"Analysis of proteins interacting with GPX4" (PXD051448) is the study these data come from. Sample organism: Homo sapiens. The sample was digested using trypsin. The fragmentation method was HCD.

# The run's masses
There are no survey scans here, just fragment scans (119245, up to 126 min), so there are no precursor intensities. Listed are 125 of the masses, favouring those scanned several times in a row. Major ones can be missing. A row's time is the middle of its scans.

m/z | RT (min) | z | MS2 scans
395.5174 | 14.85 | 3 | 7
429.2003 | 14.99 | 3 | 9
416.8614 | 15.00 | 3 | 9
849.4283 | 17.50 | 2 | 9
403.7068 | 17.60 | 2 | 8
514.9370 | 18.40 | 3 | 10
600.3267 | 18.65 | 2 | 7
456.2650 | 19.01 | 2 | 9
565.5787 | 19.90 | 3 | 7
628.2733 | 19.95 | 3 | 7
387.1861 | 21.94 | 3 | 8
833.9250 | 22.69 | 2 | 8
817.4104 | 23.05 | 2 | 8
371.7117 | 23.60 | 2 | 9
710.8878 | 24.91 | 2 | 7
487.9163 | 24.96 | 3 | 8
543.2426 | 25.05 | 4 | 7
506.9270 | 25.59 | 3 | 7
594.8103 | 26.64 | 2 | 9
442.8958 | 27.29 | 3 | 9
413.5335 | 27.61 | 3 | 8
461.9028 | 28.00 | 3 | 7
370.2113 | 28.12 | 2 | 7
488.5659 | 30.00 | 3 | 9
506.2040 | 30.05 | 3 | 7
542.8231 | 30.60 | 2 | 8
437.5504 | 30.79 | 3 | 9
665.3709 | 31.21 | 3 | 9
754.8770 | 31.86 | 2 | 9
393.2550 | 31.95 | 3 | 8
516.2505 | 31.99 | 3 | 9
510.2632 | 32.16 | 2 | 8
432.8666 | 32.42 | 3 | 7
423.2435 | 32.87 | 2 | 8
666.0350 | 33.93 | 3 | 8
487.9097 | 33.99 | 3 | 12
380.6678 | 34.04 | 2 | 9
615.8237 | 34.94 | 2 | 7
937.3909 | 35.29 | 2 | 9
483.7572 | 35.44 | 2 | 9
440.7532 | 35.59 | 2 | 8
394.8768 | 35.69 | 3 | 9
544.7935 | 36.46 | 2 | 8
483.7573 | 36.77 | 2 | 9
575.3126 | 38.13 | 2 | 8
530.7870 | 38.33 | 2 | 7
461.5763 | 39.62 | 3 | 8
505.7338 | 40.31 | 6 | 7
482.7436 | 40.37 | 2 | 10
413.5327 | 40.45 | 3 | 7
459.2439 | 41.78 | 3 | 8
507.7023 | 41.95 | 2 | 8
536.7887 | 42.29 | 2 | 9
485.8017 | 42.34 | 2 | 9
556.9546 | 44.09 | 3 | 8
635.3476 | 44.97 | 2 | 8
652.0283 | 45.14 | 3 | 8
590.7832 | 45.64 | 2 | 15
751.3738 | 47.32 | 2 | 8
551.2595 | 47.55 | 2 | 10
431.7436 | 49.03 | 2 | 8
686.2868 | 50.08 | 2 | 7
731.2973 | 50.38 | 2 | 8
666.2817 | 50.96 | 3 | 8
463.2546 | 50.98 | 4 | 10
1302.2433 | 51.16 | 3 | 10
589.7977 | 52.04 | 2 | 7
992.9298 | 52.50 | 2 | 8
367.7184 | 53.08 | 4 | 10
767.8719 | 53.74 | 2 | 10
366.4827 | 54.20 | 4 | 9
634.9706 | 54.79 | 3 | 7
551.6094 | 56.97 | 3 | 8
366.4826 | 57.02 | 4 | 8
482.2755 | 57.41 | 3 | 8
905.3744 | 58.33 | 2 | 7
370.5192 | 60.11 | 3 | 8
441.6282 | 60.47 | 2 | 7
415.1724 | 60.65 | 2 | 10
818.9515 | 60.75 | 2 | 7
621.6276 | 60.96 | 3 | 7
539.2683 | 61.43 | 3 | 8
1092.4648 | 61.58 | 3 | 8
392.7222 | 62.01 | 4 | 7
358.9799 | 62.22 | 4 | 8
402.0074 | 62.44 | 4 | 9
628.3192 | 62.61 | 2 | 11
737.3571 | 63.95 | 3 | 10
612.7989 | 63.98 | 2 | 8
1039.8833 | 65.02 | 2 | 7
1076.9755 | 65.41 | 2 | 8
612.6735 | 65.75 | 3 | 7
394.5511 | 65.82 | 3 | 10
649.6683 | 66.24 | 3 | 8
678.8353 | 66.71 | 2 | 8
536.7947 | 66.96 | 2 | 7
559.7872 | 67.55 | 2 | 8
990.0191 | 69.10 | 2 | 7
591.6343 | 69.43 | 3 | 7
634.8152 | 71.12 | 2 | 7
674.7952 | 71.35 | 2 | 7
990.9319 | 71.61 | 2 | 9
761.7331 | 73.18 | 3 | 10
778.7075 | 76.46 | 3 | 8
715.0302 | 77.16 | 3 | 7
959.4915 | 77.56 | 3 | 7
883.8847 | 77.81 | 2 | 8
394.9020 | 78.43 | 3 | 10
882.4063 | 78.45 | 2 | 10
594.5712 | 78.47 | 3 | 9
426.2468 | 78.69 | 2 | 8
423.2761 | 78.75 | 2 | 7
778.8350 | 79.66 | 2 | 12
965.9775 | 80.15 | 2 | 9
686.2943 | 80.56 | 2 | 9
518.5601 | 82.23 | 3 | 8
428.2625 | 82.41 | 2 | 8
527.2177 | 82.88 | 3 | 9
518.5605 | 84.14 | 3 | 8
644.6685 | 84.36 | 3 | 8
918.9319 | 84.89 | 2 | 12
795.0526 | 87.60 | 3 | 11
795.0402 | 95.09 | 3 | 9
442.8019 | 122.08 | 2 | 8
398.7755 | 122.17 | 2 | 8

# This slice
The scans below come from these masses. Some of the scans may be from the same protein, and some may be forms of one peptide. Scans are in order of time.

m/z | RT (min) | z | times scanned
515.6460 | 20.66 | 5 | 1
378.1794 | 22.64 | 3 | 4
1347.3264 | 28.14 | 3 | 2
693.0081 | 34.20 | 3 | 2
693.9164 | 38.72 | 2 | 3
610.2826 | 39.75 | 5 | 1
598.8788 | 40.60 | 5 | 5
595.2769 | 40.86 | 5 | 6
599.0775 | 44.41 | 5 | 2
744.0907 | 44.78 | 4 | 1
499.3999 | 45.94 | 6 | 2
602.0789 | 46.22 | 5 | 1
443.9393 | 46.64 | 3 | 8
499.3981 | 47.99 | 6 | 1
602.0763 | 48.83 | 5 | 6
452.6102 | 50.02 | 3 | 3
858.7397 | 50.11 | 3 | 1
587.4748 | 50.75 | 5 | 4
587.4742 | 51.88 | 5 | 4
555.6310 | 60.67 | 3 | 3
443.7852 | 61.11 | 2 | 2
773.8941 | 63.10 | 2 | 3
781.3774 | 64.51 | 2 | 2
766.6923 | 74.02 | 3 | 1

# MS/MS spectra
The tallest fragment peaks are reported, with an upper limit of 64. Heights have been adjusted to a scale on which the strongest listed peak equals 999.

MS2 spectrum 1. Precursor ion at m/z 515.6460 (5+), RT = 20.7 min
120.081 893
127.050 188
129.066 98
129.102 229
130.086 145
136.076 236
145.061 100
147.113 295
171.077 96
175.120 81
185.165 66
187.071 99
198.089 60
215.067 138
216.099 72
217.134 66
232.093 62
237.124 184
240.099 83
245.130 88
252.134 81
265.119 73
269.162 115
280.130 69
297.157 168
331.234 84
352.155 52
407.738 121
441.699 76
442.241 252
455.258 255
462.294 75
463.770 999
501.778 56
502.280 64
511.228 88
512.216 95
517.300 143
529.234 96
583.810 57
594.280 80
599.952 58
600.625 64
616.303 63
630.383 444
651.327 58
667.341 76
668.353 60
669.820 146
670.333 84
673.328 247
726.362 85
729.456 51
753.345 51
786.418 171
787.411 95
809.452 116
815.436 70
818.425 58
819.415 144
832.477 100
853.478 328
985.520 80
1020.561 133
ID: QQGNTFTC[Carbamidomethyl]SVLHEGLHNHHTEK (prob. 0.90)
Assignments:
m/z 120.081: F immonium
m/z 129.102: y1-H2O+
m/z 130.086: y1-NH3+
m/z 147.113: y1+
m/z 240.099: b2-NH3+
m/z 511.228: b5-H2O+
m/z 512.216: b5-NH3+
m/z 529.234: b5+
m/z 599.952: y15+++
m/z 651.327: y5+
m/z 669.820: y11++
m/z 726.362: y12++
m/z 819.415: y14++

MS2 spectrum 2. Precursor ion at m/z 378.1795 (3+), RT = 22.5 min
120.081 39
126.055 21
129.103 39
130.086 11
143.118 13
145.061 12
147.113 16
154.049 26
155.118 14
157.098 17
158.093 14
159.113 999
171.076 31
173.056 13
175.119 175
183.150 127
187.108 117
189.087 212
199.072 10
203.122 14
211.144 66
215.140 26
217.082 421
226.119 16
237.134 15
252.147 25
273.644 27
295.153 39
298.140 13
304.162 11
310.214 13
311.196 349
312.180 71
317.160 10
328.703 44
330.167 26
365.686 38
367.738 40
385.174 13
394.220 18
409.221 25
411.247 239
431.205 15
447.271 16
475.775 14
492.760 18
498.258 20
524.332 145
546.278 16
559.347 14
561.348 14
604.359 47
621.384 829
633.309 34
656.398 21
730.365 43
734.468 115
ID: SEPWSLEER (prob. 0.70); alternatively SEWPSLEER (prob. 0.10)
These differ by one swap of neighbours.
Source protein: Mitochondria-eating protein (SPATA18, Q8TC71), if the peptide is right
Assignments (first sequence):
m/z 158.093: y1-NH3+
m/z 175.119: y1+
m/z 189.087: a2+
m/z 199.072: b2-H2O+
m/z 217.082: b2+
m/z 273.644: y4++
m/z 304.162: y2+
m/z 317.160: y5++
m/z 546.278: y4+
m/z 633.309: y5+

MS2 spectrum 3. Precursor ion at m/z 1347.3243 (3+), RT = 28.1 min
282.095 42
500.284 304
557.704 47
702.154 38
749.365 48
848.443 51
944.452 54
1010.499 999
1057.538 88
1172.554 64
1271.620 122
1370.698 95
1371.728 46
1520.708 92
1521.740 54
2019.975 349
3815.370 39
ID: ETILKGLQSIFQEQGM[Oxidation]AESVHTWQDHGYLATYTNK (prob. 0.35); alternatively ITETGRQVTLAC[Carbamidomethyl]HQTWNHNNMFWYRQDLGHGLR (prob. 0.10); alternatively ETILKGLQSIFQEQGMAESVHTW[Oxidation]QDHGYLATYTNK (prob. 0.10); alternatively ETILKGLQSIFQEQGMAESVH[Oxidation]TWQDHGYLATYTNK (prob. 0.05)
Source protein: Spermine synthase (SMS, P52788), if the peptide is right
Assignments (first sequence):
m/z 1010.499: b18++
m/z 1370.698: b24-H2O++
m/z 2019.975: b18+

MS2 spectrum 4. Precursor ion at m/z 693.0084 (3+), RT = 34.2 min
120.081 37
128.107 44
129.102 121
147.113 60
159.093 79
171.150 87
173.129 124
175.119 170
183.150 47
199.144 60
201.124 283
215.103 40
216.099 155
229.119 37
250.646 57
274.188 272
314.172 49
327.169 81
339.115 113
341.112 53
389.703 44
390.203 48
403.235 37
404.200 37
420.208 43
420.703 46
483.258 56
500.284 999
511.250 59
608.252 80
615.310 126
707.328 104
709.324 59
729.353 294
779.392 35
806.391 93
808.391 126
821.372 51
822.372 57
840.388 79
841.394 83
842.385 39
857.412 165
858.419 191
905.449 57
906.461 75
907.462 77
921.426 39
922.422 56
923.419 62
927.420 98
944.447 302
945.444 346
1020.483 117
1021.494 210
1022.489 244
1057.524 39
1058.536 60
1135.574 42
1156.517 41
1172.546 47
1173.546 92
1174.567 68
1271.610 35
ID: QSVFSAP[Oxidation]SLSAGASAAEPLDR (prob. 0.30)
Source protein: Inositol 1,4,5-trisphosphate-gated calcium channel ITPR3 (ITPR3, Q14573), if the peptide is right
Assignments:
m/z 120.081: F immonium
m/z 175.119: y1+
m/z 216.099: b2+
m/z 250.646: y4++
m/z 314.172: int(P[Oxidation]SL)
m/z 403.235: y3+
m/z 483.258: y4-NH3+
m/z 500.284: y4+
m/z 729.353: y15++
m/z 808.391: y17++
m/z 841.394: y8-NH3+
m/z 858.419: y8+
m/z 1020.483: b10+
m/z 1057.524: y11+

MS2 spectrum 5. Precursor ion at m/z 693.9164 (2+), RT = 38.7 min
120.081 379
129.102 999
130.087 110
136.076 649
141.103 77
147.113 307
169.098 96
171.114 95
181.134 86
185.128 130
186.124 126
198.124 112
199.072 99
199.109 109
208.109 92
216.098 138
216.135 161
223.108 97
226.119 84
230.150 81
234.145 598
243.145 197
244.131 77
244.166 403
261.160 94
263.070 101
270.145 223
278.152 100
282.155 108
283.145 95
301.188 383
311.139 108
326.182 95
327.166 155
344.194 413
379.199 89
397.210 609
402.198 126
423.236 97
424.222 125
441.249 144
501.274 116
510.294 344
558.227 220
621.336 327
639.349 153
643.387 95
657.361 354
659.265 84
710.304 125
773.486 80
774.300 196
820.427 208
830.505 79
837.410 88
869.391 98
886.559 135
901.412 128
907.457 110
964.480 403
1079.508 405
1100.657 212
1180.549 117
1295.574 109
ID: [Carbamidomethyl]-TKDVLTITLTPK (prob. 0.25); alternatively TK[Carbamidomethyl]DVLTITLTPK (prob. 0.15)
The peaks do not settle the modification site.
Assignments (first sequence):
m/z 129.102: y1-H2O+
m/z 130.087: y1-NH3+
m/z 147.113: y1+
m/z 244.166: y2+
m/z 270.145: b2-NH3+
m/z 402.198: b3+
m/z 501.274: b4+
m/z 773.486: y7+
m/z 886.559: y8+
m/z 1100.657: y10+

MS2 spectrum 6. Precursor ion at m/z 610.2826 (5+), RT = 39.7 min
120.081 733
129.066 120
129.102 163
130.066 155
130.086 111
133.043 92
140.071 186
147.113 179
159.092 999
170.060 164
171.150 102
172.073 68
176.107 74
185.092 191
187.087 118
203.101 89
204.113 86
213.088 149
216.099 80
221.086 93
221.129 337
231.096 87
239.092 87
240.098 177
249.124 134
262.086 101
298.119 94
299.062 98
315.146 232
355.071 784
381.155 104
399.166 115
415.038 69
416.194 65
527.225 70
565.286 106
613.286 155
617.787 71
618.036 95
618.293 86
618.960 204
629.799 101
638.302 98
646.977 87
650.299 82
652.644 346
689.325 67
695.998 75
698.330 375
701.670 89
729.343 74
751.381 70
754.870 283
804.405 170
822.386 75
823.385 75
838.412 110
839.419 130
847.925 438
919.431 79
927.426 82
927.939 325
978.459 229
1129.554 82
ID: ETWQQGNTFTC[Carbamidomethyl]SVLHEGLHNH[Carbamidomethyl]HTEK (prob. 0.30); alternatively ETWQQGNTFTC[Carbamidomethyl]SVLHEGLHNHH[Carbamidomethyl]TEK (prob. 0.30); alternatively ETWQQGNTFTC[Carbamidomethyl]SVLHEGLHNHHTE[Carbamidomethyl]K (prob. 0.10)
The peaks do not settle the modification site.
Assignments (first sequence):
m/z 120.081: F immonium
m/z 129.102: y1-H2O+
m/z 130.066: y2-NH3++
m/z 130.086: y1-NH3+
m/z 133.043: C(cam) immonium
m/z 147.113: y1+
m/z 159.092: W immonium
m/z 172.073: int(GN)
m/z 203.101: a2+
m/z 213.088: b2-H2O+
m/z 216.099: int(NT)
m/z 231.096: b2+
m/z 249.124: y4-NH3++
m/z 262.086: int(TC[Carbamidomethyl])
m/z 315.146: int(WQ)
m/z 399.166: b3-H2O+
m/z 416.194: int(TWQ)
m/z 527.225: b4-H2O+
m/z 565.286: y9++
m/z 618.960: y15+++
m/z 629.799: y10++
m/z 652.644: y16+++
m/z 689.325: y11-H2O++
m/z 698.330: y11++
m/z 701.670: y17+++
m/z 754.870: y12++
m/z 804.405: y13++
m/z 822.386: y6+
m/z 823.385: y6+ M+1
m/z 839.419: y14-NH3++
m/z 847.925: y14++
m/z 919.431: y15-NH3++
m/z 927.939: y15++
m/z 978.459: y16++
m/z 1129.554: y9+

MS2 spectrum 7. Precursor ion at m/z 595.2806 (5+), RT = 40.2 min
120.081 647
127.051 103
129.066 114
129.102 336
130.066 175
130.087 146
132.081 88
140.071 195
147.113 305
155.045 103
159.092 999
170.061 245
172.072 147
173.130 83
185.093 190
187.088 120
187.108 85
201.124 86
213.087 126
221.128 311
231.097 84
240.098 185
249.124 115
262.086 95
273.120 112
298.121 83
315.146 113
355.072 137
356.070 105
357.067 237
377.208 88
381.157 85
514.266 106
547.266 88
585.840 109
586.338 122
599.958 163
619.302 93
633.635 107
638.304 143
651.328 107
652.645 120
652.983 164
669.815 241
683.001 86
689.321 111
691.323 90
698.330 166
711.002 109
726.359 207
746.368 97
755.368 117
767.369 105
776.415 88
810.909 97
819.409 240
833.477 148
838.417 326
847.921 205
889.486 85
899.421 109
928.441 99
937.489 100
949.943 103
ID: ET[Dehydrated]WQQGNTFTC[Carbamidomethyl]SVLHEGLHNHHTEK (prob. 0.15); alternatively ETWQQGNT[Dehydrated]FTC[Carbamidomethyl]SVLHEGLHNHHTEK (prob. 0.10); alternatively E[Dehydrated]TWQQGNTFTC[Carbamidomethyl]SVLHEGLHNHHTEK (prob. 0.05)
The peaks do not settle the modification site.
Assignments (first sequence):
m/z 120.081: F immonium
m/z 129.102: y1-H2O+
m/z 130.066: y2-NH3++
m/z 130.087: y1-NH3+
m/z 147.113: y1+
m/z 159.092: W immonium
m/z 172.072: int(GN)
m/z 185.093: a2+
m/z 187.108: int(SV)
m/z 213.087: b2+
m/z 231.097: int(TE)
m/z 249.124: y4-NH3++
m/z 262.086: int(TC[Carbamidomethyl])
m/z 273.120: int(GNT)
m/z 315.146: int(WQ)
m/z 377.208: y3+
m/z 381.157: b3-H2O+
m/z 514.266: y4+
m/z 599.958: y15+++
m/z 633.635: y16+++
m/z 651.328: y5+
m/z 669.815: y11++
m/z 726.359: y12++
m/z 767.369: y13-NH3++
m/z 810.909: y14-NH3++
m/z 819.409: y14++
m/z 899.421: y15++
m/z 949.943: y16++

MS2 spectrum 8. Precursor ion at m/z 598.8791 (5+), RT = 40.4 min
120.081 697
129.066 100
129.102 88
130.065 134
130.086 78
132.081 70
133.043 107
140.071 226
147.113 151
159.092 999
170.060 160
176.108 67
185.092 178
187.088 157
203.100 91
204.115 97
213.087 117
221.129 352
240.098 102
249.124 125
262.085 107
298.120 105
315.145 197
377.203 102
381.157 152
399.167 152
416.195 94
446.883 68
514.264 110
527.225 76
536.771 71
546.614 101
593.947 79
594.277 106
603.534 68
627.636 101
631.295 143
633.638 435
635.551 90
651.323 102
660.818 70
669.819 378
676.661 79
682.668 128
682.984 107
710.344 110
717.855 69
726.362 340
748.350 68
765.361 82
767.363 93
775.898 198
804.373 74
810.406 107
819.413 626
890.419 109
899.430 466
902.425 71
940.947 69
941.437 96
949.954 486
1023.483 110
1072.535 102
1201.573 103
Compared with scan 1, this peptide measures about 416.17 Da heavier. Recurring here: that scan's y1+, y5+, y11++, y12++ and y14++.
ID: ETWQQGNTFTC[Carbamidomethyl]SVLHEGLHNHHTEK (prob. 0.99)
Assignments:
m/z 120.081: F immonium
m/z 129.102: y1-H2O+
m/z 130.086: y1-NH3+
m/z 133.043: C(cam) immonium
m/z 147.113: y1+
m/z 159.092: W immonium
m/z 203.100: a2+
m/z 213.087: b2-H2O+
m/z 249.124: y4-NH3++
m/z 262.085: int(TC[Carbamidomethyl])
m/z 315.145: int(WQ)
m/z 377.203: y3+
m/z 399.167: b3-H2O+
m/z 416.195: int(TWQ)
m/z 446.883: y11+++
m/z 514.264: y4+
m/z 527.225: b4-H2O+
m/z 536.771: y9++
m/z 546.614: y14+++
m/z 633.638: y16+++
m/z 651.323: y5+
m/z 660.818: y11-H2O++
m/z 669.819: y11++
m/z 717.855: y12-NH3++
m/z 726.362: y12++
m/z 748.350: precursor++++
m/z 765.361: y6+
m/z 775.898: y13++
m/z 810.406: y14-H2O++
m/z 819.413: y14++
m/z 890.419: y15-H2O++
m/z 899.430: y15++
m/z 902.425: y7+
m/z 940.947: y16-H2O++
m/z 941.437: y16-NH3++
m/z 949.954: y16++
m/z 1023.483: y17++
m/z 1072.535: y9+
m/z 1201.573: y10+

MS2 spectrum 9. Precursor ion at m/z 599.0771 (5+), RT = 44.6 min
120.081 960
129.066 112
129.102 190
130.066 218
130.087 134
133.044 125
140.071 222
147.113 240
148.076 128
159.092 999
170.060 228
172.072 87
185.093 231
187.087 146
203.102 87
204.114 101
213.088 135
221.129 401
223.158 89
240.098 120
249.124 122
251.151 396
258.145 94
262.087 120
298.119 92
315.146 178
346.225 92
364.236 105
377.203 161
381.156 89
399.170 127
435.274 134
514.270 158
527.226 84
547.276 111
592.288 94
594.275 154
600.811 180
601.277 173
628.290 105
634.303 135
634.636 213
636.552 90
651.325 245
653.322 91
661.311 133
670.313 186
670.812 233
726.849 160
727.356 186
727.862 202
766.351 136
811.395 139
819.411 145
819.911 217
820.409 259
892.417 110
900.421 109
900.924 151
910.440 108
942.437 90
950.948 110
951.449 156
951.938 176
Relative to scan 8, the neutral mass is about 0.99 Da heavier. Shared peaks include that scan's y1+, y3+, y4+ and y5+. Shifted by that mass, divided by the ion's charge: that scan's y6+ to 766.351, y11++ to 670.313, y12++ to 726.849, y14++ to 819.911.
ID: ETWQQGNTFTC[Carbamidomethyl]SVLHEGLHN[Deamidated]HHTEK (prob. 0.90)
Assignments:
m/z 120.081: F immonium
m/z 129.102: y1-H2O+
m/z 130.066: y2-NH3++
m/z 130.087: y1-NH3+
m/z 133.044: C(cam) immonium
m/z 147.113: y1+
m/z 159.092: W immonium
m/z 172.072: int(GN)
m/z 203.102: a2+
m/z 213.088: b2-H2O+
m/z 223.158: int(LH-CO)
m/z 249.124: y4-NH3++
m/z 251.151: int(LH)
m/z 258.145: y2-H2O+
m/z 262.087: int(TC[Carbamidomethyl])
m/z 315.146: int(WQ)
m/z 377.203: y3+
m/z 399.170: b3-H2O+
m/z 514.270: y4+
m/z 527.226: b4-H2O+
m/z 634.303: y5-NH3+
m/z 651.325: y5+
m/z 661.311: y11-H2O++
m/z 670.313: y11++
m/z 670.812: y11++ M+1
m/z 726.849: y12++
m/z 727.356: y12++ M+1
m/z 727.862: y12++ M+2
m/z 766.351: y6+
m/z 811.395: y14-NH3++
m/z 819.911: y14++
m/z 820.409: y14++ M+1

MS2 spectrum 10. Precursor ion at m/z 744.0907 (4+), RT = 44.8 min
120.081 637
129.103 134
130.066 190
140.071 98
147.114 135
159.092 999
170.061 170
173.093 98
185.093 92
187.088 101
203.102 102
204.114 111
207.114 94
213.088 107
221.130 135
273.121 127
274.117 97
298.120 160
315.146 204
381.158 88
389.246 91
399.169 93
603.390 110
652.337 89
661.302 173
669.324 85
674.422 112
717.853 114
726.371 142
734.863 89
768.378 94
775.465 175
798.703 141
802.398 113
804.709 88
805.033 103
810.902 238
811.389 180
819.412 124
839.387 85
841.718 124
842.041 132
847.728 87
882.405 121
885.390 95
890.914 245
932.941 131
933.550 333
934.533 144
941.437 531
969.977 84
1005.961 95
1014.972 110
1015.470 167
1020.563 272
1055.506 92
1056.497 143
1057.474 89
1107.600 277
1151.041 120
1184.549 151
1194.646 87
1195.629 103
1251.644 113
ID: not identified

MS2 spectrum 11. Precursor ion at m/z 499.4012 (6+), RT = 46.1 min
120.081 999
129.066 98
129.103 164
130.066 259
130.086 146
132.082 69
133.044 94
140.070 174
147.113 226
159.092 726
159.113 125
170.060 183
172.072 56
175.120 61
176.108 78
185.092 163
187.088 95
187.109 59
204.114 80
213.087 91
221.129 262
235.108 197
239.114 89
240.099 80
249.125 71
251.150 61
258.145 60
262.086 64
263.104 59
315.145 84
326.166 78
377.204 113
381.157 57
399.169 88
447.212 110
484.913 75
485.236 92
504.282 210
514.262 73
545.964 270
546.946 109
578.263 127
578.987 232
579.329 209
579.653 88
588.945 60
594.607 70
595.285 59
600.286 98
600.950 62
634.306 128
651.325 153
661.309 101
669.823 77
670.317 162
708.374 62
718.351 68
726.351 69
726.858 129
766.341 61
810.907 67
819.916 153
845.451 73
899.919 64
The same neutral mass as scan 9, at another charge. The peaks in common include scan 9's y1+, y3+, y4+, y5+, y6+, y11++, y12++ and y14++.
ID: ETWQQGNTFTC[Carbamidomethyl]SVLHEGLHN[Deamidated]HHTEK (prob. 0.85)
Assignments:
m/z 120.081: F immonium
m/z 129.103: y1-H2O+
m/z 130.066: y2-NH3++
m/z 130.086: y1-NH3+
m/z 133.044: C(cam) immonium
m/z 147.113: y1+
m/z 159.092: W immonium
m/z 159.113: int(SV-CO)
m/z 172.072: int(GN)
m/z 187.109: int(SV)
m/z 213.087: b2-H2O+
m/z 239.114: int(HT)
m/z 249.125: y4-NH3++
m/z 251.150: int(LH)
m/z 258.145: y2-H2O+
m/z 262.086: int(TC[Carbamidomethyl])
m/z 315.145: int(WQ)
m/z 326.166: y5++
m/z 377.204: y3+
m/z 399.169: b3-H2O+
m/z 447.212: y11+++
m/z 484.913: y12+++
m/z 514.262: y4+
m/z 546.946: y14+++
m/z 600.286: y15+++
m/z 634.306: y5-NH3+
m/z 651.325: y5+
m/z 661.309: y11-H2O++
m/z 670.317: y11++
m/z 718.351: y12-NH3++
m/z 726.858: y12++
m/z 766.341: y6+
m/z 810.907: y14-H2O++
m/z 819.916: y14++
m/z 899.919: y15++

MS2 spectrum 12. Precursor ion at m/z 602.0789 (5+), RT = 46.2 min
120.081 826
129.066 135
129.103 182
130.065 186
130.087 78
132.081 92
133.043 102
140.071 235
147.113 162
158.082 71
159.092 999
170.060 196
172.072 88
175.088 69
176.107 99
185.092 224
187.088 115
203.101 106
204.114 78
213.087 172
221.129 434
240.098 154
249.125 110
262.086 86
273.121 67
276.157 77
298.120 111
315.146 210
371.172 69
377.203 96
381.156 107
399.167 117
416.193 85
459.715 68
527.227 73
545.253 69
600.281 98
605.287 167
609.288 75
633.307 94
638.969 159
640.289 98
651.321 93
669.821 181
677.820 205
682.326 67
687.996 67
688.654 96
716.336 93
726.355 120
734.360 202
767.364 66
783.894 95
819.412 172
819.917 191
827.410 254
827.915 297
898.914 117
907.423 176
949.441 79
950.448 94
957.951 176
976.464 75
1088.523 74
Against scan 8, the neutral mass is about 16.00 Da heavier. Recurring here: that scan's y1+, y3+ and y5+. Moved by the same mass, divided by the ion's charge: that scan's y9+ to 1088.523, y11++ to 677.820, y12++ to 734.360, y13++ to 783.894, y14++ to 827.410.
ID: ETWQQGNTFTC[Carbamidomethyl]SVLHEGLH[Oxidation]NHHTEK (prob. 0.60); alternatively ETWQQGNTFTC[Carbamidomethyl]SVLHEGLHNH[Oxidation]HTEK (prob. 0.05); alternatively ETWQQGNTFTC[Carbamidomethyl]SVLHEGLHNHH[Oxidation]TEK (prob. 0.05)
The peaks do not settle the modification site.
Assignments (first sequence):
m/z 120.081: F immonium
m/z 129.103: y1-H2O+
m/z 130.087: y1-NH3+
m/z 133.043: C(cam) immonium
m/z 147.113: y1+
m/z 159.092: W immonium
m/z 172.072: int(GN)
m/z 203.101: a2+
m/z 213.087: b2-H2O+
m/z 249.125: y4-NH3++
m/z 262.086: int(TC[Carbamidomethyl])
m/z 273.121: int(GNT)
m/z 276.157: y2+
m/z 315.146: int(WQ)
m/z 377.203: y3+
m/z 399.167: b3-H2O+
m/z 416.193: int(TWQ)
m/z 459.715: y7++
m/z 527.227: b4-H2O+
m/z 600.281: y10-H2O++
m/z 605.287: y15+++
m/z 609.288: y10++
m/z 633.307: y5-H2O+
m/z 638.969: y16+++
m/z 651.321: y5+
m/z 677.820: y11++
m/z 687.996: y17+++
m/z 734.360: y12++
m/z 783.894: y13++
m/z 827.410: y14++
m/z 827.915: y14++ M+1
m/z 898.914: y15-NH3++
m/z 907.423: y15++
m/z 949.441: y16-NH3++
m/z 957.951: y16++
m/z 1088.523: y9+

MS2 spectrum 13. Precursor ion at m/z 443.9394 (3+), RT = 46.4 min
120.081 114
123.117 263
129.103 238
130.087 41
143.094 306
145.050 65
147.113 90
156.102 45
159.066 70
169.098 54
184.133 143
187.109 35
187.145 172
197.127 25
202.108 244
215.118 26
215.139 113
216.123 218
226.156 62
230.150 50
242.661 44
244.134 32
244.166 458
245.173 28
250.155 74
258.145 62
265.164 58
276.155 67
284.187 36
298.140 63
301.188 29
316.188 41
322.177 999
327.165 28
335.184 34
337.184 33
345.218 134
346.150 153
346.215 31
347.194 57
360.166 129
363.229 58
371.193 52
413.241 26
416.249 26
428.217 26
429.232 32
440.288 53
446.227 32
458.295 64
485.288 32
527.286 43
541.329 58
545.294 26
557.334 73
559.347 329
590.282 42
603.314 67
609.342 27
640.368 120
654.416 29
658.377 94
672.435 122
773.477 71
ID: TKDVLTITLTPK (prob. 0.99)
Assignments:
m/z 129.103: y1-H2O+
m/z 130.087: y1-NH3+
m/z 147.113: y1+
m/z 226.156: y2-H2O+
m/z 230.150: b2+
m/z 244.166: y2+
m/z 316.188: int(TIT)
m/z 327.165: b3-H2O+
m/z 345.218: y3+
m/z 413.241: int(TLTP)
m/z 429.232: int(DVLT)
m/z 440.288: y4-H2O+
m/z 458.295: y4+
m/z 541.329: y5-H2O+
m/z 557.334: b5+
m/z 559.347: y5+
m/z 640.368: b6-H2O+
m/z 654.416: y6-H2O+
m/z 658.377: b6+
m/z 672.435: y6+
m/z 773.477: y7+

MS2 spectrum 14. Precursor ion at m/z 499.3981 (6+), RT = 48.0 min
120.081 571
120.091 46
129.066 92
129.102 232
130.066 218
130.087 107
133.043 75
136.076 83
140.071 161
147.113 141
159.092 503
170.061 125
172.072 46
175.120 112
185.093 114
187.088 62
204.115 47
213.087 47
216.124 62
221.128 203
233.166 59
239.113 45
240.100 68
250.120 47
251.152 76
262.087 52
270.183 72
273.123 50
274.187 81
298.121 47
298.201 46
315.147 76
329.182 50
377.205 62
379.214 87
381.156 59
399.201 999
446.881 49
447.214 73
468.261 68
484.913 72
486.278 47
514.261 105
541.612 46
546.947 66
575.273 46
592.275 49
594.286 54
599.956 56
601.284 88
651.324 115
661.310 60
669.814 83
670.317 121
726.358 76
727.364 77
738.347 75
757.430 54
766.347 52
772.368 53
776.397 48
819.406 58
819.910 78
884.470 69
Same neutral mass as scan 9, at another charge, but 3 min later. Recurring here: that scan's y1+, y3+, y4+, y5+, y6+, y11++ and y14++.
ID: ETWQQGNTFTC[Carbamidomethyl]SVLHEGLHN[Deamidated]HHTEK (prob. 0.85)
Assignments:
m/z 120.081: F immonium
m/z 129.102: y1-H2O+
m/z 130.066: y2-NH3++
m/z 130.087: y1-NH3+
m/z 133.043: C(cam) immonium
m/z 147.113: y1+
m/z 159.092: W immonium
m/z 213.087: b2-H2O+
m/z 273.123: int(GNT)
m/z 377.205: y3+
m/z 447.214: y11+++
m/z 484.913: y12+++
m/z 514.261: y4+
m/z 546.947: y14+++
m/z 651.324: y5+
m/z 661.310: y11-H2O++
m/z 670.317: y11++
m/z 766.347: y6+
m/z 776.397: y13++
m/z 819.910: y14++

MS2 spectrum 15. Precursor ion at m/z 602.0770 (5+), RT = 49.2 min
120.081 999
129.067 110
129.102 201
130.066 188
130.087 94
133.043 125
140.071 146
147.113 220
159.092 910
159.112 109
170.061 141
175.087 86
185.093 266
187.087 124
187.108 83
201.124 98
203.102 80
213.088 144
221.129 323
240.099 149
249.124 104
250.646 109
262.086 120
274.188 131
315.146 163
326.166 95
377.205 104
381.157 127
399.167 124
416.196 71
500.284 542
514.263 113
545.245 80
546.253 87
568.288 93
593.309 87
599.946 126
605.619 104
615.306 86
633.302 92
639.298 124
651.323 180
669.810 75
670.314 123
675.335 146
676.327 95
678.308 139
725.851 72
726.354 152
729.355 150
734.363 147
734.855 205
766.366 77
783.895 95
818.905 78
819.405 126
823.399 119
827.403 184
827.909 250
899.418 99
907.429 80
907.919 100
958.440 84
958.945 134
ID: ETWQQGNTFTC[Carbamidomethyl]SVLH[Oxidation]EGLHNHHTEK (prob. 0.15); alternatively ETWQQGNTFTC[Carbamidomethyl]SVLHEGLH[Oxidation]NHHTEK (prob. 0.15)
The peaks do not settle the modification site.
Assignments (first sequence):
m/z 120.081: F immonium
m/z 129.102: y1-H2O+
m/z 130.066: y2-NH3++
m/z 130.087: y1-NH3+
m/z 133.043: C(cam) immonium
m/z 147.113: y1+
m/z 159.092: W immonium
m/z 159.112: int(SV-CO)
m/z 187.108: int(SV)
m/z 203.102: a2+
m/z 213.088: b2-H2O+
m/z 249.124: y4-NH3++
m/z 262.086: int(TC[Carbamidomethyl])
m/z 315.146: int(WQ)
m/z 326.166: y5++
m/z 377.205: y3+
m/z 399.167: b3-H2O+
m/z 416.196: int(TWQ)
m/z 514.263: y4+
m/z 545.245: b4+
m/z 633.302: y5-H2O+
m/z 651.323: y5+
m/z 725.851: y12-NH3++
m/z 734.363: y12++
m/z 783.895: y13++
m/z 818.905: y14-NH3++
m/z 819.405: y14-NH3++ M+1
m/z 827.403: y14++
m/z 827.909: y14++ M+1
m/z 907.429: y15++

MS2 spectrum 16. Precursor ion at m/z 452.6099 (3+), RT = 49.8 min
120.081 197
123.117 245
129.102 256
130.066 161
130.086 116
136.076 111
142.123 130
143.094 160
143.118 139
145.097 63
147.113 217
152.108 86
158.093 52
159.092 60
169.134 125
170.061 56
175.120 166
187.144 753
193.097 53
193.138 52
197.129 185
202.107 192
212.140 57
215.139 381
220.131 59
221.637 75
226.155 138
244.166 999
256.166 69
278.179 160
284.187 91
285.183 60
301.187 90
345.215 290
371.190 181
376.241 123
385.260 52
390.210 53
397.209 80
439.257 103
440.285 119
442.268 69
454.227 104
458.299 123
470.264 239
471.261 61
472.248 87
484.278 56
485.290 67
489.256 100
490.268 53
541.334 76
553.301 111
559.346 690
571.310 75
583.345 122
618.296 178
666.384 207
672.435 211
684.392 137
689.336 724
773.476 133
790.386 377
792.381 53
Against scan 13, this peptide measures about 26.01 Da heavier. Shared peaks include scan 13's y1+, y2+, y3+, y4+, y5+, y6+ and y7+. Moved by the same mass: scan 13's b2+ to 256.166, b5+ to 583.345, b6+ to 684.392.
ID: [Delta:H(2)C(2)]-TKDVLTITLTPK (prob. 0.80)
Assignments:
m/z 129.102: y1-H2O+
m/z 130.086: y1-NH3+
m/z 147.113: y1+
m/z 226.155: y2-H2O+
m/z 244.166: y2+
m/z 256.166: b2+
m/z 345.215: y3+
m/z 371.190: b3+
m/z 440.285: y4-H2O+
m/z 442.268: a4+
m/z 458.299: y4+
m/z 470.264: b4+
m/z 541.334: y5-H2O+
m/z 559.346: y5+
m/z 583.345: b5+
m/z 666.384: b6-H2O+
m/z 672.435: y6+
m/z 684.392: b6+
m/z 773.476: y7+

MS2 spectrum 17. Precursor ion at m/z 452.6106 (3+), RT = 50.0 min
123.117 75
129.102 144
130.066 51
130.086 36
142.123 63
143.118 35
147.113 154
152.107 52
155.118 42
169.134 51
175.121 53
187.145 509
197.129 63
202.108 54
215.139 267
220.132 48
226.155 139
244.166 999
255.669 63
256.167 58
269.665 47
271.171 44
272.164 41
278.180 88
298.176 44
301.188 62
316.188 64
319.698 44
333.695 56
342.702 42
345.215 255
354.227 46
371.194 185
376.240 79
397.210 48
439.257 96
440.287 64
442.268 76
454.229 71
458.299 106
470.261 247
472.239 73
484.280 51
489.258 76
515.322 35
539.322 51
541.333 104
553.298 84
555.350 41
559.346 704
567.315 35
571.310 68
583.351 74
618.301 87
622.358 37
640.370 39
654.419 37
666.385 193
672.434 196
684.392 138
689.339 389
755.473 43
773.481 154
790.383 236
Compared with scan 13, this peptide measures about 26.01 Da heavier. Shared peaks include scan 13's y1+, y2+, y3+, y4+, y5+, y6+ and y7+. Shifted by that mass: scan 13's b2+ to 256.167, b5+ to 583.351, b6+ to 684.392.
ID: [Delta:H(2)C(2)]-TKDVLTITLTPK (prob. 0.85)
Assignments:
m/z 129.102: y1-H2O+
m/z 130.086: y1-NH3+
m/z 147.113: y1+
m/z 187.145: int(LT-CO)
m/z 197.129: int(LT-H2O)
m/z 215.139: int(LT)
m/z 226.155: y2-H2O+
m/z 244.166: y2+
m/z 256.167: b2+
m/z 271.171: y5-H2O++
m/z 298.176: int(TIT-H2O)
m/z 316.188: int(TIT)
m/z 333.695: b6-H2O++
m/z 342.702: b6++
m/z 345.215: y3+
m/z 371.194: b3+
m/z 440.287: y4-H2O+
m/z 442.268: a4+
m/z 458.299: y4+
m/z 470.261: b4+
m/z 541.333: y5-H2O+
m/z 555.350: a5+
m/z 559.346: y5+
m/z 583.351: b5+
m/z 654.419: y6-H2O+
m/z 666.385: b6-H2O+
m/z 672.434: y6+
m/z 684.392: b6+
m/z 755.473: y7-H2O+
m/z 773.481: y7+

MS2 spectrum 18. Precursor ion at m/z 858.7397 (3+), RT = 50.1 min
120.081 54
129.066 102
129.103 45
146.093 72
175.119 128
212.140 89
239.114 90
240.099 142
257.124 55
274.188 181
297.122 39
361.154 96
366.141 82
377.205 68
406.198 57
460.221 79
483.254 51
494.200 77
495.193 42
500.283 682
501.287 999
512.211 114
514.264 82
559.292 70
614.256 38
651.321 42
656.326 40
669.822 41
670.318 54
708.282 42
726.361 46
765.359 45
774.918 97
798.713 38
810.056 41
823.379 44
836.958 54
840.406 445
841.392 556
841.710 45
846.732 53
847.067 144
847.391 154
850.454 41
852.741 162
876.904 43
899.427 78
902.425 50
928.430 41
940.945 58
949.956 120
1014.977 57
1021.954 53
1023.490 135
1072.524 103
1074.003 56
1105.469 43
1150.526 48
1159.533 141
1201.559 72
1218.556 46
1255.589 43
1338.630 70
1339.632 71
The same neutral mass as scan 1, in a different charge state, but 29 min later. Recurring here: scan 1's y5+, y11++ and y12++.
ID: QQGNTFTC[Carbamidomethyl]SVLHEGLHNHHTEK (prob. 0.99)
Assignments:
m/z 120.081: F immonium
m/z 129.103: y1-H2O+
m/z 239.114: b2-H2O+
m/z 240.099: b2-NH3+
m/z 257.124: b2+
m/z 297.122: b3-NH3+
m/z 377.205: y3+
m/z 460.221: int(C[Carbamidomethyl]SVL)
m/z 512.211: b5-NH3+
m/z 514.264: y4+
m/z 651.321: y5+
m/z 669.822: y11++
m/z 670.318: y11++ M+1
m/z 726.361: y12++
m/z 765.359: y6+
m/z 852.741: precursor-H2O+++
m/z 899.427: y15++
m/z 902.425: y7+
m/z 940.945: y16-H2O++
m/z 949.956: y16++
m/z 1014.977: y17-NH3++
m/z 1021.954: b18-H2O++
m/z 1023.490: y17++
m/z 1072.524: y9+
m/z 1074.003: y18++
m/z 1105.469: b10-H2O+
m/z 1150.526: y20-H2O++
m/z 1159.533: y20++
m/z 1201.559: y10+
m/z 1218.556: b11-H2O+
m/z 1338.630: y11+
m/z 1339.632: y11+ M+1

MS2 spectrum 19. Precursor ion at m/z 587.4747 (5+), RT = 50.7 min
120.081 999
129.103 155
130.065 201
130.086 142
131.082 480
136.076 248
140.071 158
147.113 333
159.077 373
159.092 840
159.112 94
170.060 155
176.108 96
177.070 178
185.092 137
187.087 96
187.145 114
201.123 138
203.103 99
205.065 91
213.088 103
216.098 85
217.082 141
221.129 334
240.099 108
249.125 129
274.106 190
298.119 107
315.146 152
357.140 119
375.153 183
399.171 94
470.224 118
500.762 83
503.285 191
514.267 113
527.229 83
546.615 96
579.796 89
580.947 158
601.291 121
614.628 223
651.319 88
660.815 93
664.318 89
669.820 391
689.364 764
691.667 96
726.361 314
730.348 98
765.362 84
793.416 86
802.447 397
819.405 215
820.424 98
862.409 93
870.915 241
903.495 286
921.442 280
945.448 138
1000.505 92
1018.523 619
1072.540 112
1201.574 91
Relative to scan 8, the neutral mass is about 57.02 Da lighter. Shared peaks include scan 8's y5+, y6+, y9+, y10+, y11++, y12++, y14++ and y14+++. Moved by the same mass, divided by the ion's charge: scan 8's y15++ to 870.915, y16++ to 921.442, y16+++ to 614.628.
ID: ETWQQGNTFTCSVLHEGLHNHHTEK (prob. 0.90)
Assignments:
m/z 120.081: F immonium
m/z 129.103: y1-H2O+
m/z 130.086: y1-NH3+
m/z 147.113: y1+
m/z 159.092: W immonium
m/z 177.070: int(TC-CO)
m/z 203.103: a2+
m/z 205.065: int(TC)
m/z 213.088: b2-H2O+
m/z 216.098: int(NT)
m/z 249.125: y4-NH3++
m/z 315.146: int(WQ)
m/z 399.171: b3-H2O+
m/z 514.267: y4+
m/z 527.229: b4-H2O+
m/z 546.615: y14+++
m/z 580.947: y15+++
m/z 601.291: y10++
m/z 614.628: y16+++
m/z 651.319: y5+
m/z 660.815: y11-H2O++
m/z 669.820: y11++
m/z 726.361: y12++
m/z 765.362: y6+
m/z 819.405: y14++
m/z 862.409: y15-NH3++
m/z 870.915: y15++
m/z 921.442: y16++
m/z 1072.540: y9+
m/z 1201.574: y10+

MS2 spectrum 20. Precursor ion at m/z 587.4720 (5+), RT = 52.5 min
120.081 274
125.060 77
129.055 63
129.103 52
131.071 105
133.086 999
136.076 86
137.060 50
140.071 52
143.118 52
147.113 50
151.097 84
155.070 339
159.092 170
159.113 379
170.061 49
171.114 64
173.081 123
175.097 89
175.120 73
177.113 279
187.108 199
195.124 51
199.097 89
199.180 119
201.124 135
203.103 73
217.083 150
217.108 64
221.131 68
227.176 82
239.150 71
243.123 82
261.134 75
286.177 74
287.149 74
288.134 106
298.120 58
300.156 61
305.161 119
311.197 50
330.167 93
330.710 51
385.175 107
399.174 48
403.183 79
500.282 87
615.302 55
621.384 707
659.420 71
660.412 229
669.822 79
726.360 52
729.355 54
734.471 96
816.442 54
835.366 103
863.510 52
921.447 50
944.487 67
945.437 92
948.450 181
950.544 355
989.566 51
Same precursor as scan 19, but 2 min later. The peaks in common include scan 19's y1+, y11++, y12++ and y16++.
ID: ETWQQGNTFTCSVLHEGLHNHHTEK (prob. 0.55)
Assignments:
m/z 120.081: F immonium
m/z 129.103: y1-H2O+
m/z 147.113: y1+
m/z 159.092: W immonium
m/z 203.103: a2+
m/z 669.822: y11++
m/z 726.360: y12++
m/z 921.447: y16++

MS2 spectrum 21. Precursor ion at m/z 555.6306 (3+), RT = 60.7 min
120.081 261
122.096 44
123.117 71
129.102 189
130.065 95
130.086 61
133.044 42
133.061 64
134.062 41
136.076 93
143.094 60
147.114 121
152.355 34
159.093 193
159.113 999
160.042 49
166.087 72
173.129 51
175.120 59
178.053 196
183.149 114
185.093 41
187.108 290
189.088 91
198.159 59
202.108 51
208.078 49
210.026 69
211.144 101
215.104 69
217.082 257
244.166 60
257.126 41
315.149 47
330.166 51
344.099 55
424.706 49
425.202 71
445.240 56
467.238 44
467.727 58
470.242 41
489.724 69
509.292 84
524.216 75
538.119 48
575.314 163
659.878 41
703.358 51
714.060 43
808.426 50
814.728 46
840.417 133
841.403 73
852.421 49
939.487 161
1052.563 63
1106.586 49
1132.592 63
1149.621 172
ID: SVSELPIVHRDWLN (prob. 0.99)
Assignments:
m/z 133.061: y1+
m/z 159.093: W immonium
m/z 159.113: a2+
m/z 187.108: b2+
m/z 330.166: int(SEL)
m/z 470.242: y7++
m/z 575.314: y9++
m/z 703.358: y5+
m/z 840.417: y6+
m/z 939.487: y7+
m/z 1052.563: y8+
m/z 1132.592: y9-NH3+
m/z 1149.621: y9+

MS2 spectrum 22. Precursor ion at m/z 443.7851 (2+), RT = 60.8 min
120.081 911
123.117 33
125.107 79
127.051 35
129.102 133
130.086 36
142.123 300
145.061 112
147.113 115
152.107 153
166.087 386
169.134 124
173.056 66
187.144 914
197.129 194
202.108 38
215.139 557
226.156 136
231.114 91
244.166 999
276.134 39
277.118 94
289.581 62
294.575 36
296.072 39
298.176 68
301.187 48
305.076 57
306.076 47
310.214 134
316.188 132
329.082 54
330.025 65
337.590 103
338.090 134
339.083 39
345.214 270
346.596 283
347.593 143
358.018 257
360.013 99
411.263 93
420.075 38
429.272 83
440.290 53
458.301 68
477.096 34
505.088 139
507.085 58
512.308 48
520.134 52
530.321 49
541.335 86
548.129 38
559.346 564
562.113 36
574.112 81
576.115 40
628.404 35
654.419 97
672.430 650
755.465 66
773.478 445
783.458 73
Relative to scan 13, the neutral mass is about 443.24 Da lighter. The peaks in common include scan 13's y1+, y2+, y3+, y4+, y5+, y6+ and y7+. Moved by the same mass: that scan's b6+ to 215.139 (b2+ here).
ID: LTITLTPK (prob. 0.99)
Assignments:
m/z 129.102: y1-H2O+
m/z 130.086: y1-NH3+
m/z 147.113: y1+
m/z 187.144: a2+
m/z 197.129: b2-H2O+
m/z 215.139: b2+
m/z 226.156: y2-H2O+
m/z 244.166: y2+
m/z 298.176: int(TIT-H2O)
m/z 310.214: b3-H2O+
m/z 316.188: int(TIT)
m/z 345.214: y3+
m/z 411.263: b4-H2O+
m/z 429.272: b4+
m/z 440.290: y4-H2O+
m/z 458.301: y4+
m/z 541.335: y5-H2O+
m/z 559.346: y5+
m/z 654.419: y6-H2O+
m/z 672.430: y6+
m/z 755.465: y7-H2O+
m/z 773.478: y7+

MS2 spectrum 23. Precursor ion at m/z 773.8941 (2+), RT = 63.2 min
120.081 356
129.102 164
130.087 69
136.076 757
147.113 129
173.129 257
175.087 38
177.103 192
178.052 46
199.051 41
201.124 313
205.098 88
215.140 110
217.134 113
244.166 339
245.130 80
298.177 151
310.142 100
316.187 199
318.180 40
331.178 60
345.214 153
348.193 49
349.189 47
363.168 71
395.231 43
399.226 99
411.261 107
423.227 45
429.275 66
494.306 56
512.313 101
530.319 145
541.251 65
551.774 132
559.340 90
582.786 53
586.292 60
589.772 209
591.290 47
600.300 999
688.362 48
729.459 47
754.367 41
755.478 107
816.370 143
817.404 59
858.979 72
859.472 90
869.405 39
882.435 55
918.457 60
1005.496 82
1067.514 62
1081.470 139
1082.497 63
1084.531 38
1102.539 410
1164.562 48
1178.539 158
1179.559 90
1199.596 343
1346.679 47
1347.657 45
ID: TVFPPSTEELQGNK (prob. 0.99)
Assignments:
m/z 120.081: F immonium
m/z 129.102: y1-H2O+
m/z 130.087: y1-NH3+
m/z 147.113: y1+
m/z 173.129: a2+
m/z 201.124: b2+
m/z 217.134: int(FP-CO)
m/z 245.130: int(FP)
m/z 318.180: y3+
m/z 348.193: b3+
m/z 551.774: y10++
m/z 591.290: y11-H2O++
m/z 600.300: y11++
m/z 688.362: y6+
m/z 817.404: y7+
m/z 918.457: y8+
m/z 1005.496: y9+
m/z 1084.531: y10-H2O+
m/z 1102.539: y10+
m/z 1199.596: y11+

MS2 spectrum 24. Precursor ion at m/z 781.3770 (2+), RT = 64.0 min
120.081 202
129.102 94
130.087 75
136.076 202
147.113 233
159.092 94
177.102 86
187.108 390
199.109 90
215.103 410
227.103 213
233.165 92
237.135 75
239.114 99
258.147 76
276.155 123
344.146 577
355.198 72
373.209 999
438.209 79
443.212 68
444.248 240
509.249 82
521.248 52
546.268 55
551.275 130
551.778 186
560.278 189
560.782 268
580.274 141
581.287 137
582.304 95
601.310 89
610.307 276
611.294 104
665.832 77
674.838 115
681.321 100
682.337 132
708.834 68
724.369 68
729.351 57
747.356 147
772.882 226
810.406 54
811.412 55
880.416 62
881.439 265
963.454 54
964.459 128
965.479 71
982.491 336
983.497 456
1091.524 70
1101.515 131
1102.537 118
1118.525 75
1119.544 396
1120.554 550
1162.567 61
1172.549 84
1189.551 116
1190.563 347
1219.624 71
ID: DVEVHTAQTHAPEK (prob. 0.90)
Assignments:
m/z 129.102: y1-H2O+
m/z 130.087: y1-NH3+
m/z 147.113: y1+
m/z 187.108: a2+
m/z 199.109: int(PE-CO)
m/z 215.103: b2+
m/z 227.103: int(PE)
m/z 237.135: int(VH)
m/z 239.114: int(HT)
m/z 258.147: y2-H2O+
m/z 276.155: y2+
m/z 344.146: b3+
m/z 355.198: y3-H2O+
m/z 373.209: y3+
m/z 438.209: int(HTAQ)
m/z 443.212: b4+
m/z 444.248: y4+
m/z 551.275: y10-H2O++
m/z 560.278: y10++
m/z 580.274: b5+
m/z 601.310: y11-NH3++
m/z 665.832: y12-NH3++
m/z 681.321: b6+
m/z 772.882: precursor-NH3++
m/z 810.406: y7+
m/z 811.412: y7+ M+1
m/z 880.416: b8+
m/z 881.439: y8+
m/z 963.454: b9-H2O+
m/z 965.479: y9-NH3+
m/z 982.491: y9+
m/z 1102.537: y10-NH3+
m/z 1118.525: b10+
m/z 1119.544: y10+
m/z 1120.554: y10+ M+1
m/z 1172.549: b11-NH3+
m/z 1189.551: b11+

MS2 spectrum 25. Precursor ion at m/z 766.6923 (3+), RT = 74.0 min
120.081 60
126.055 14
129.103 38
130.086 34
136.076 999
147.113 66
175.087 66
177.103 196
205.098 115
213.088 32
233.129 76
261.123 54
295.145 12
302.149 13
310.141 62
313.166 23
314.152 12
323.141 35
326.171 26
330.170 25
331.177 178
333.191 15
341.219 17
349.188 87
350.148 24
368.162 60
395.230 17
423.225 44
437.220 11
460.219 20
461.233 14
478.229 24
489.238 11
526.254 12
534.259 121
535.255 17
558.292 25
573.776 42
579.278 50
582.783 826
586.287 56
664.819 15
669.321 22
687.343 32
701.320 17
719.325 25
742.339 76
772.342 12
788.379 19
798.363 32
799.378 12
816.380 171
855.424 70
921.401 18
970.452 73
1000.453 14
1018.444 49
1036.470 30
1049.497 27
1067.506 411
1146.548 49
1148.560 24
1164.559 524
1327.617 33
ID: unidentified

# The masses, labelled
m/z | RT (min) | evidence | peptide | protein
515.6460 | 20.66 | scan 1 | QQGNTFTC[Carbamidomethyl]SVLHEGLHNHHTEK | -
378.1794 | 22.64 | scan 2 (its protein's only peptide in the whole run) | SEPWSLEER (uncertain) | SPATA18, if the peptide is right (rests on one peptide)
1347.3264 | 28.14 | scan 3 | ETILKGLQSIFQEQGM[Oxidation]AESVHTWQDHGYLATYTNK (only a guess) | SMS, if the peptide is right
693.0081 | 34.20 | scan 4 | QSVFSAP[Oxidation]SLSAGASAAEPLDR (only a guess) | ITPR3, if the peptide is right
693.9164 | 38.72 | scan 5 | [Carbamidomethyl]-TKDVLTITLTPK (only a guess) | -
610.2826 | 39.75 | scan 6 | ETWQQGNTFTC[Carbamidomethyl]SVLHEGLHNH[Carbamidomethyl]HTEK (only a guess) | -
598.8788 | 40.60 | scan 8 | ETWQQGNTFTC[Carbamidomethyl]SVLHEGLHNHHTEK | -
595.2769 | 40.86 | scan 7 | ET[Dehydrated]WQQGNTFTC[Carbamidomethyl]SVLHEGLHNHHTEK (only a guess) | -
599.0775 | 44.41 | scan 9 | ETWQQGNTFTC[Carbamidomethyl]SVLHEGLHN[Deamidated]HHTEK | -
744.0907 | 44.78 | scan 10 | unlabelled | -
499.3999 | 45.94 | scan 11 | ETWQQGNTFTC[Carbamidomethyl]SVLHEGLHN[Deamidated]HHTEK | -
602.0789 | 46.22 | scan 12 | ETWQQGNTFTC[Carbamidomethyl]SVLHEGLH[Oxidation]NHHTEK (uncertain) | -
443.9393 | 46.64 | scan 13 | TKDVLTITLTPK | -
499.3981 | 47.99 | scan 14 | ETWQQGNTFTC[Carbamidomethyl]SVLHEGLHN[Deamidated]HHTEK | -
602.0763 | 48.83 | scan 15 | ETWQQGNTFTC[Carbamidomethyl]SVLH[Oxidation]EGLHNHHTEK (only a guess) | -
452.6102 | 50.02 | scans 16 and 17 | [Delta:H(2)C(2)]-TKDVLTITLTPK | -
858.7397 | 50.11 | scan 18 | QQGNTFTC[Carbamidomethyl]SVLHEGLHNHHTEK | -
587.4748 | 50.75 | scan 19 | ETWQQGNTFTCSVLHEGLHNHHTEK | -
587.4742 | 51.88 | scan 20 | ETWQQGNTFTCSVLHEGLHNHHTEK (uncertain) | -
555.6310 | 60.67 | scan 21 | SVSELPIVHRDWLN | -
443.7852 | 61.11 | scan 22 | LTITLTPK | -
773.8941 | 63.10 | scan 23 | TVFPPSTEELQGNK | -
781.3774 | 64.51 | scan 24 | DVEVHTAQTHAPEK | -
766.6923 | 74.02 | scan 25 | unlabelled | -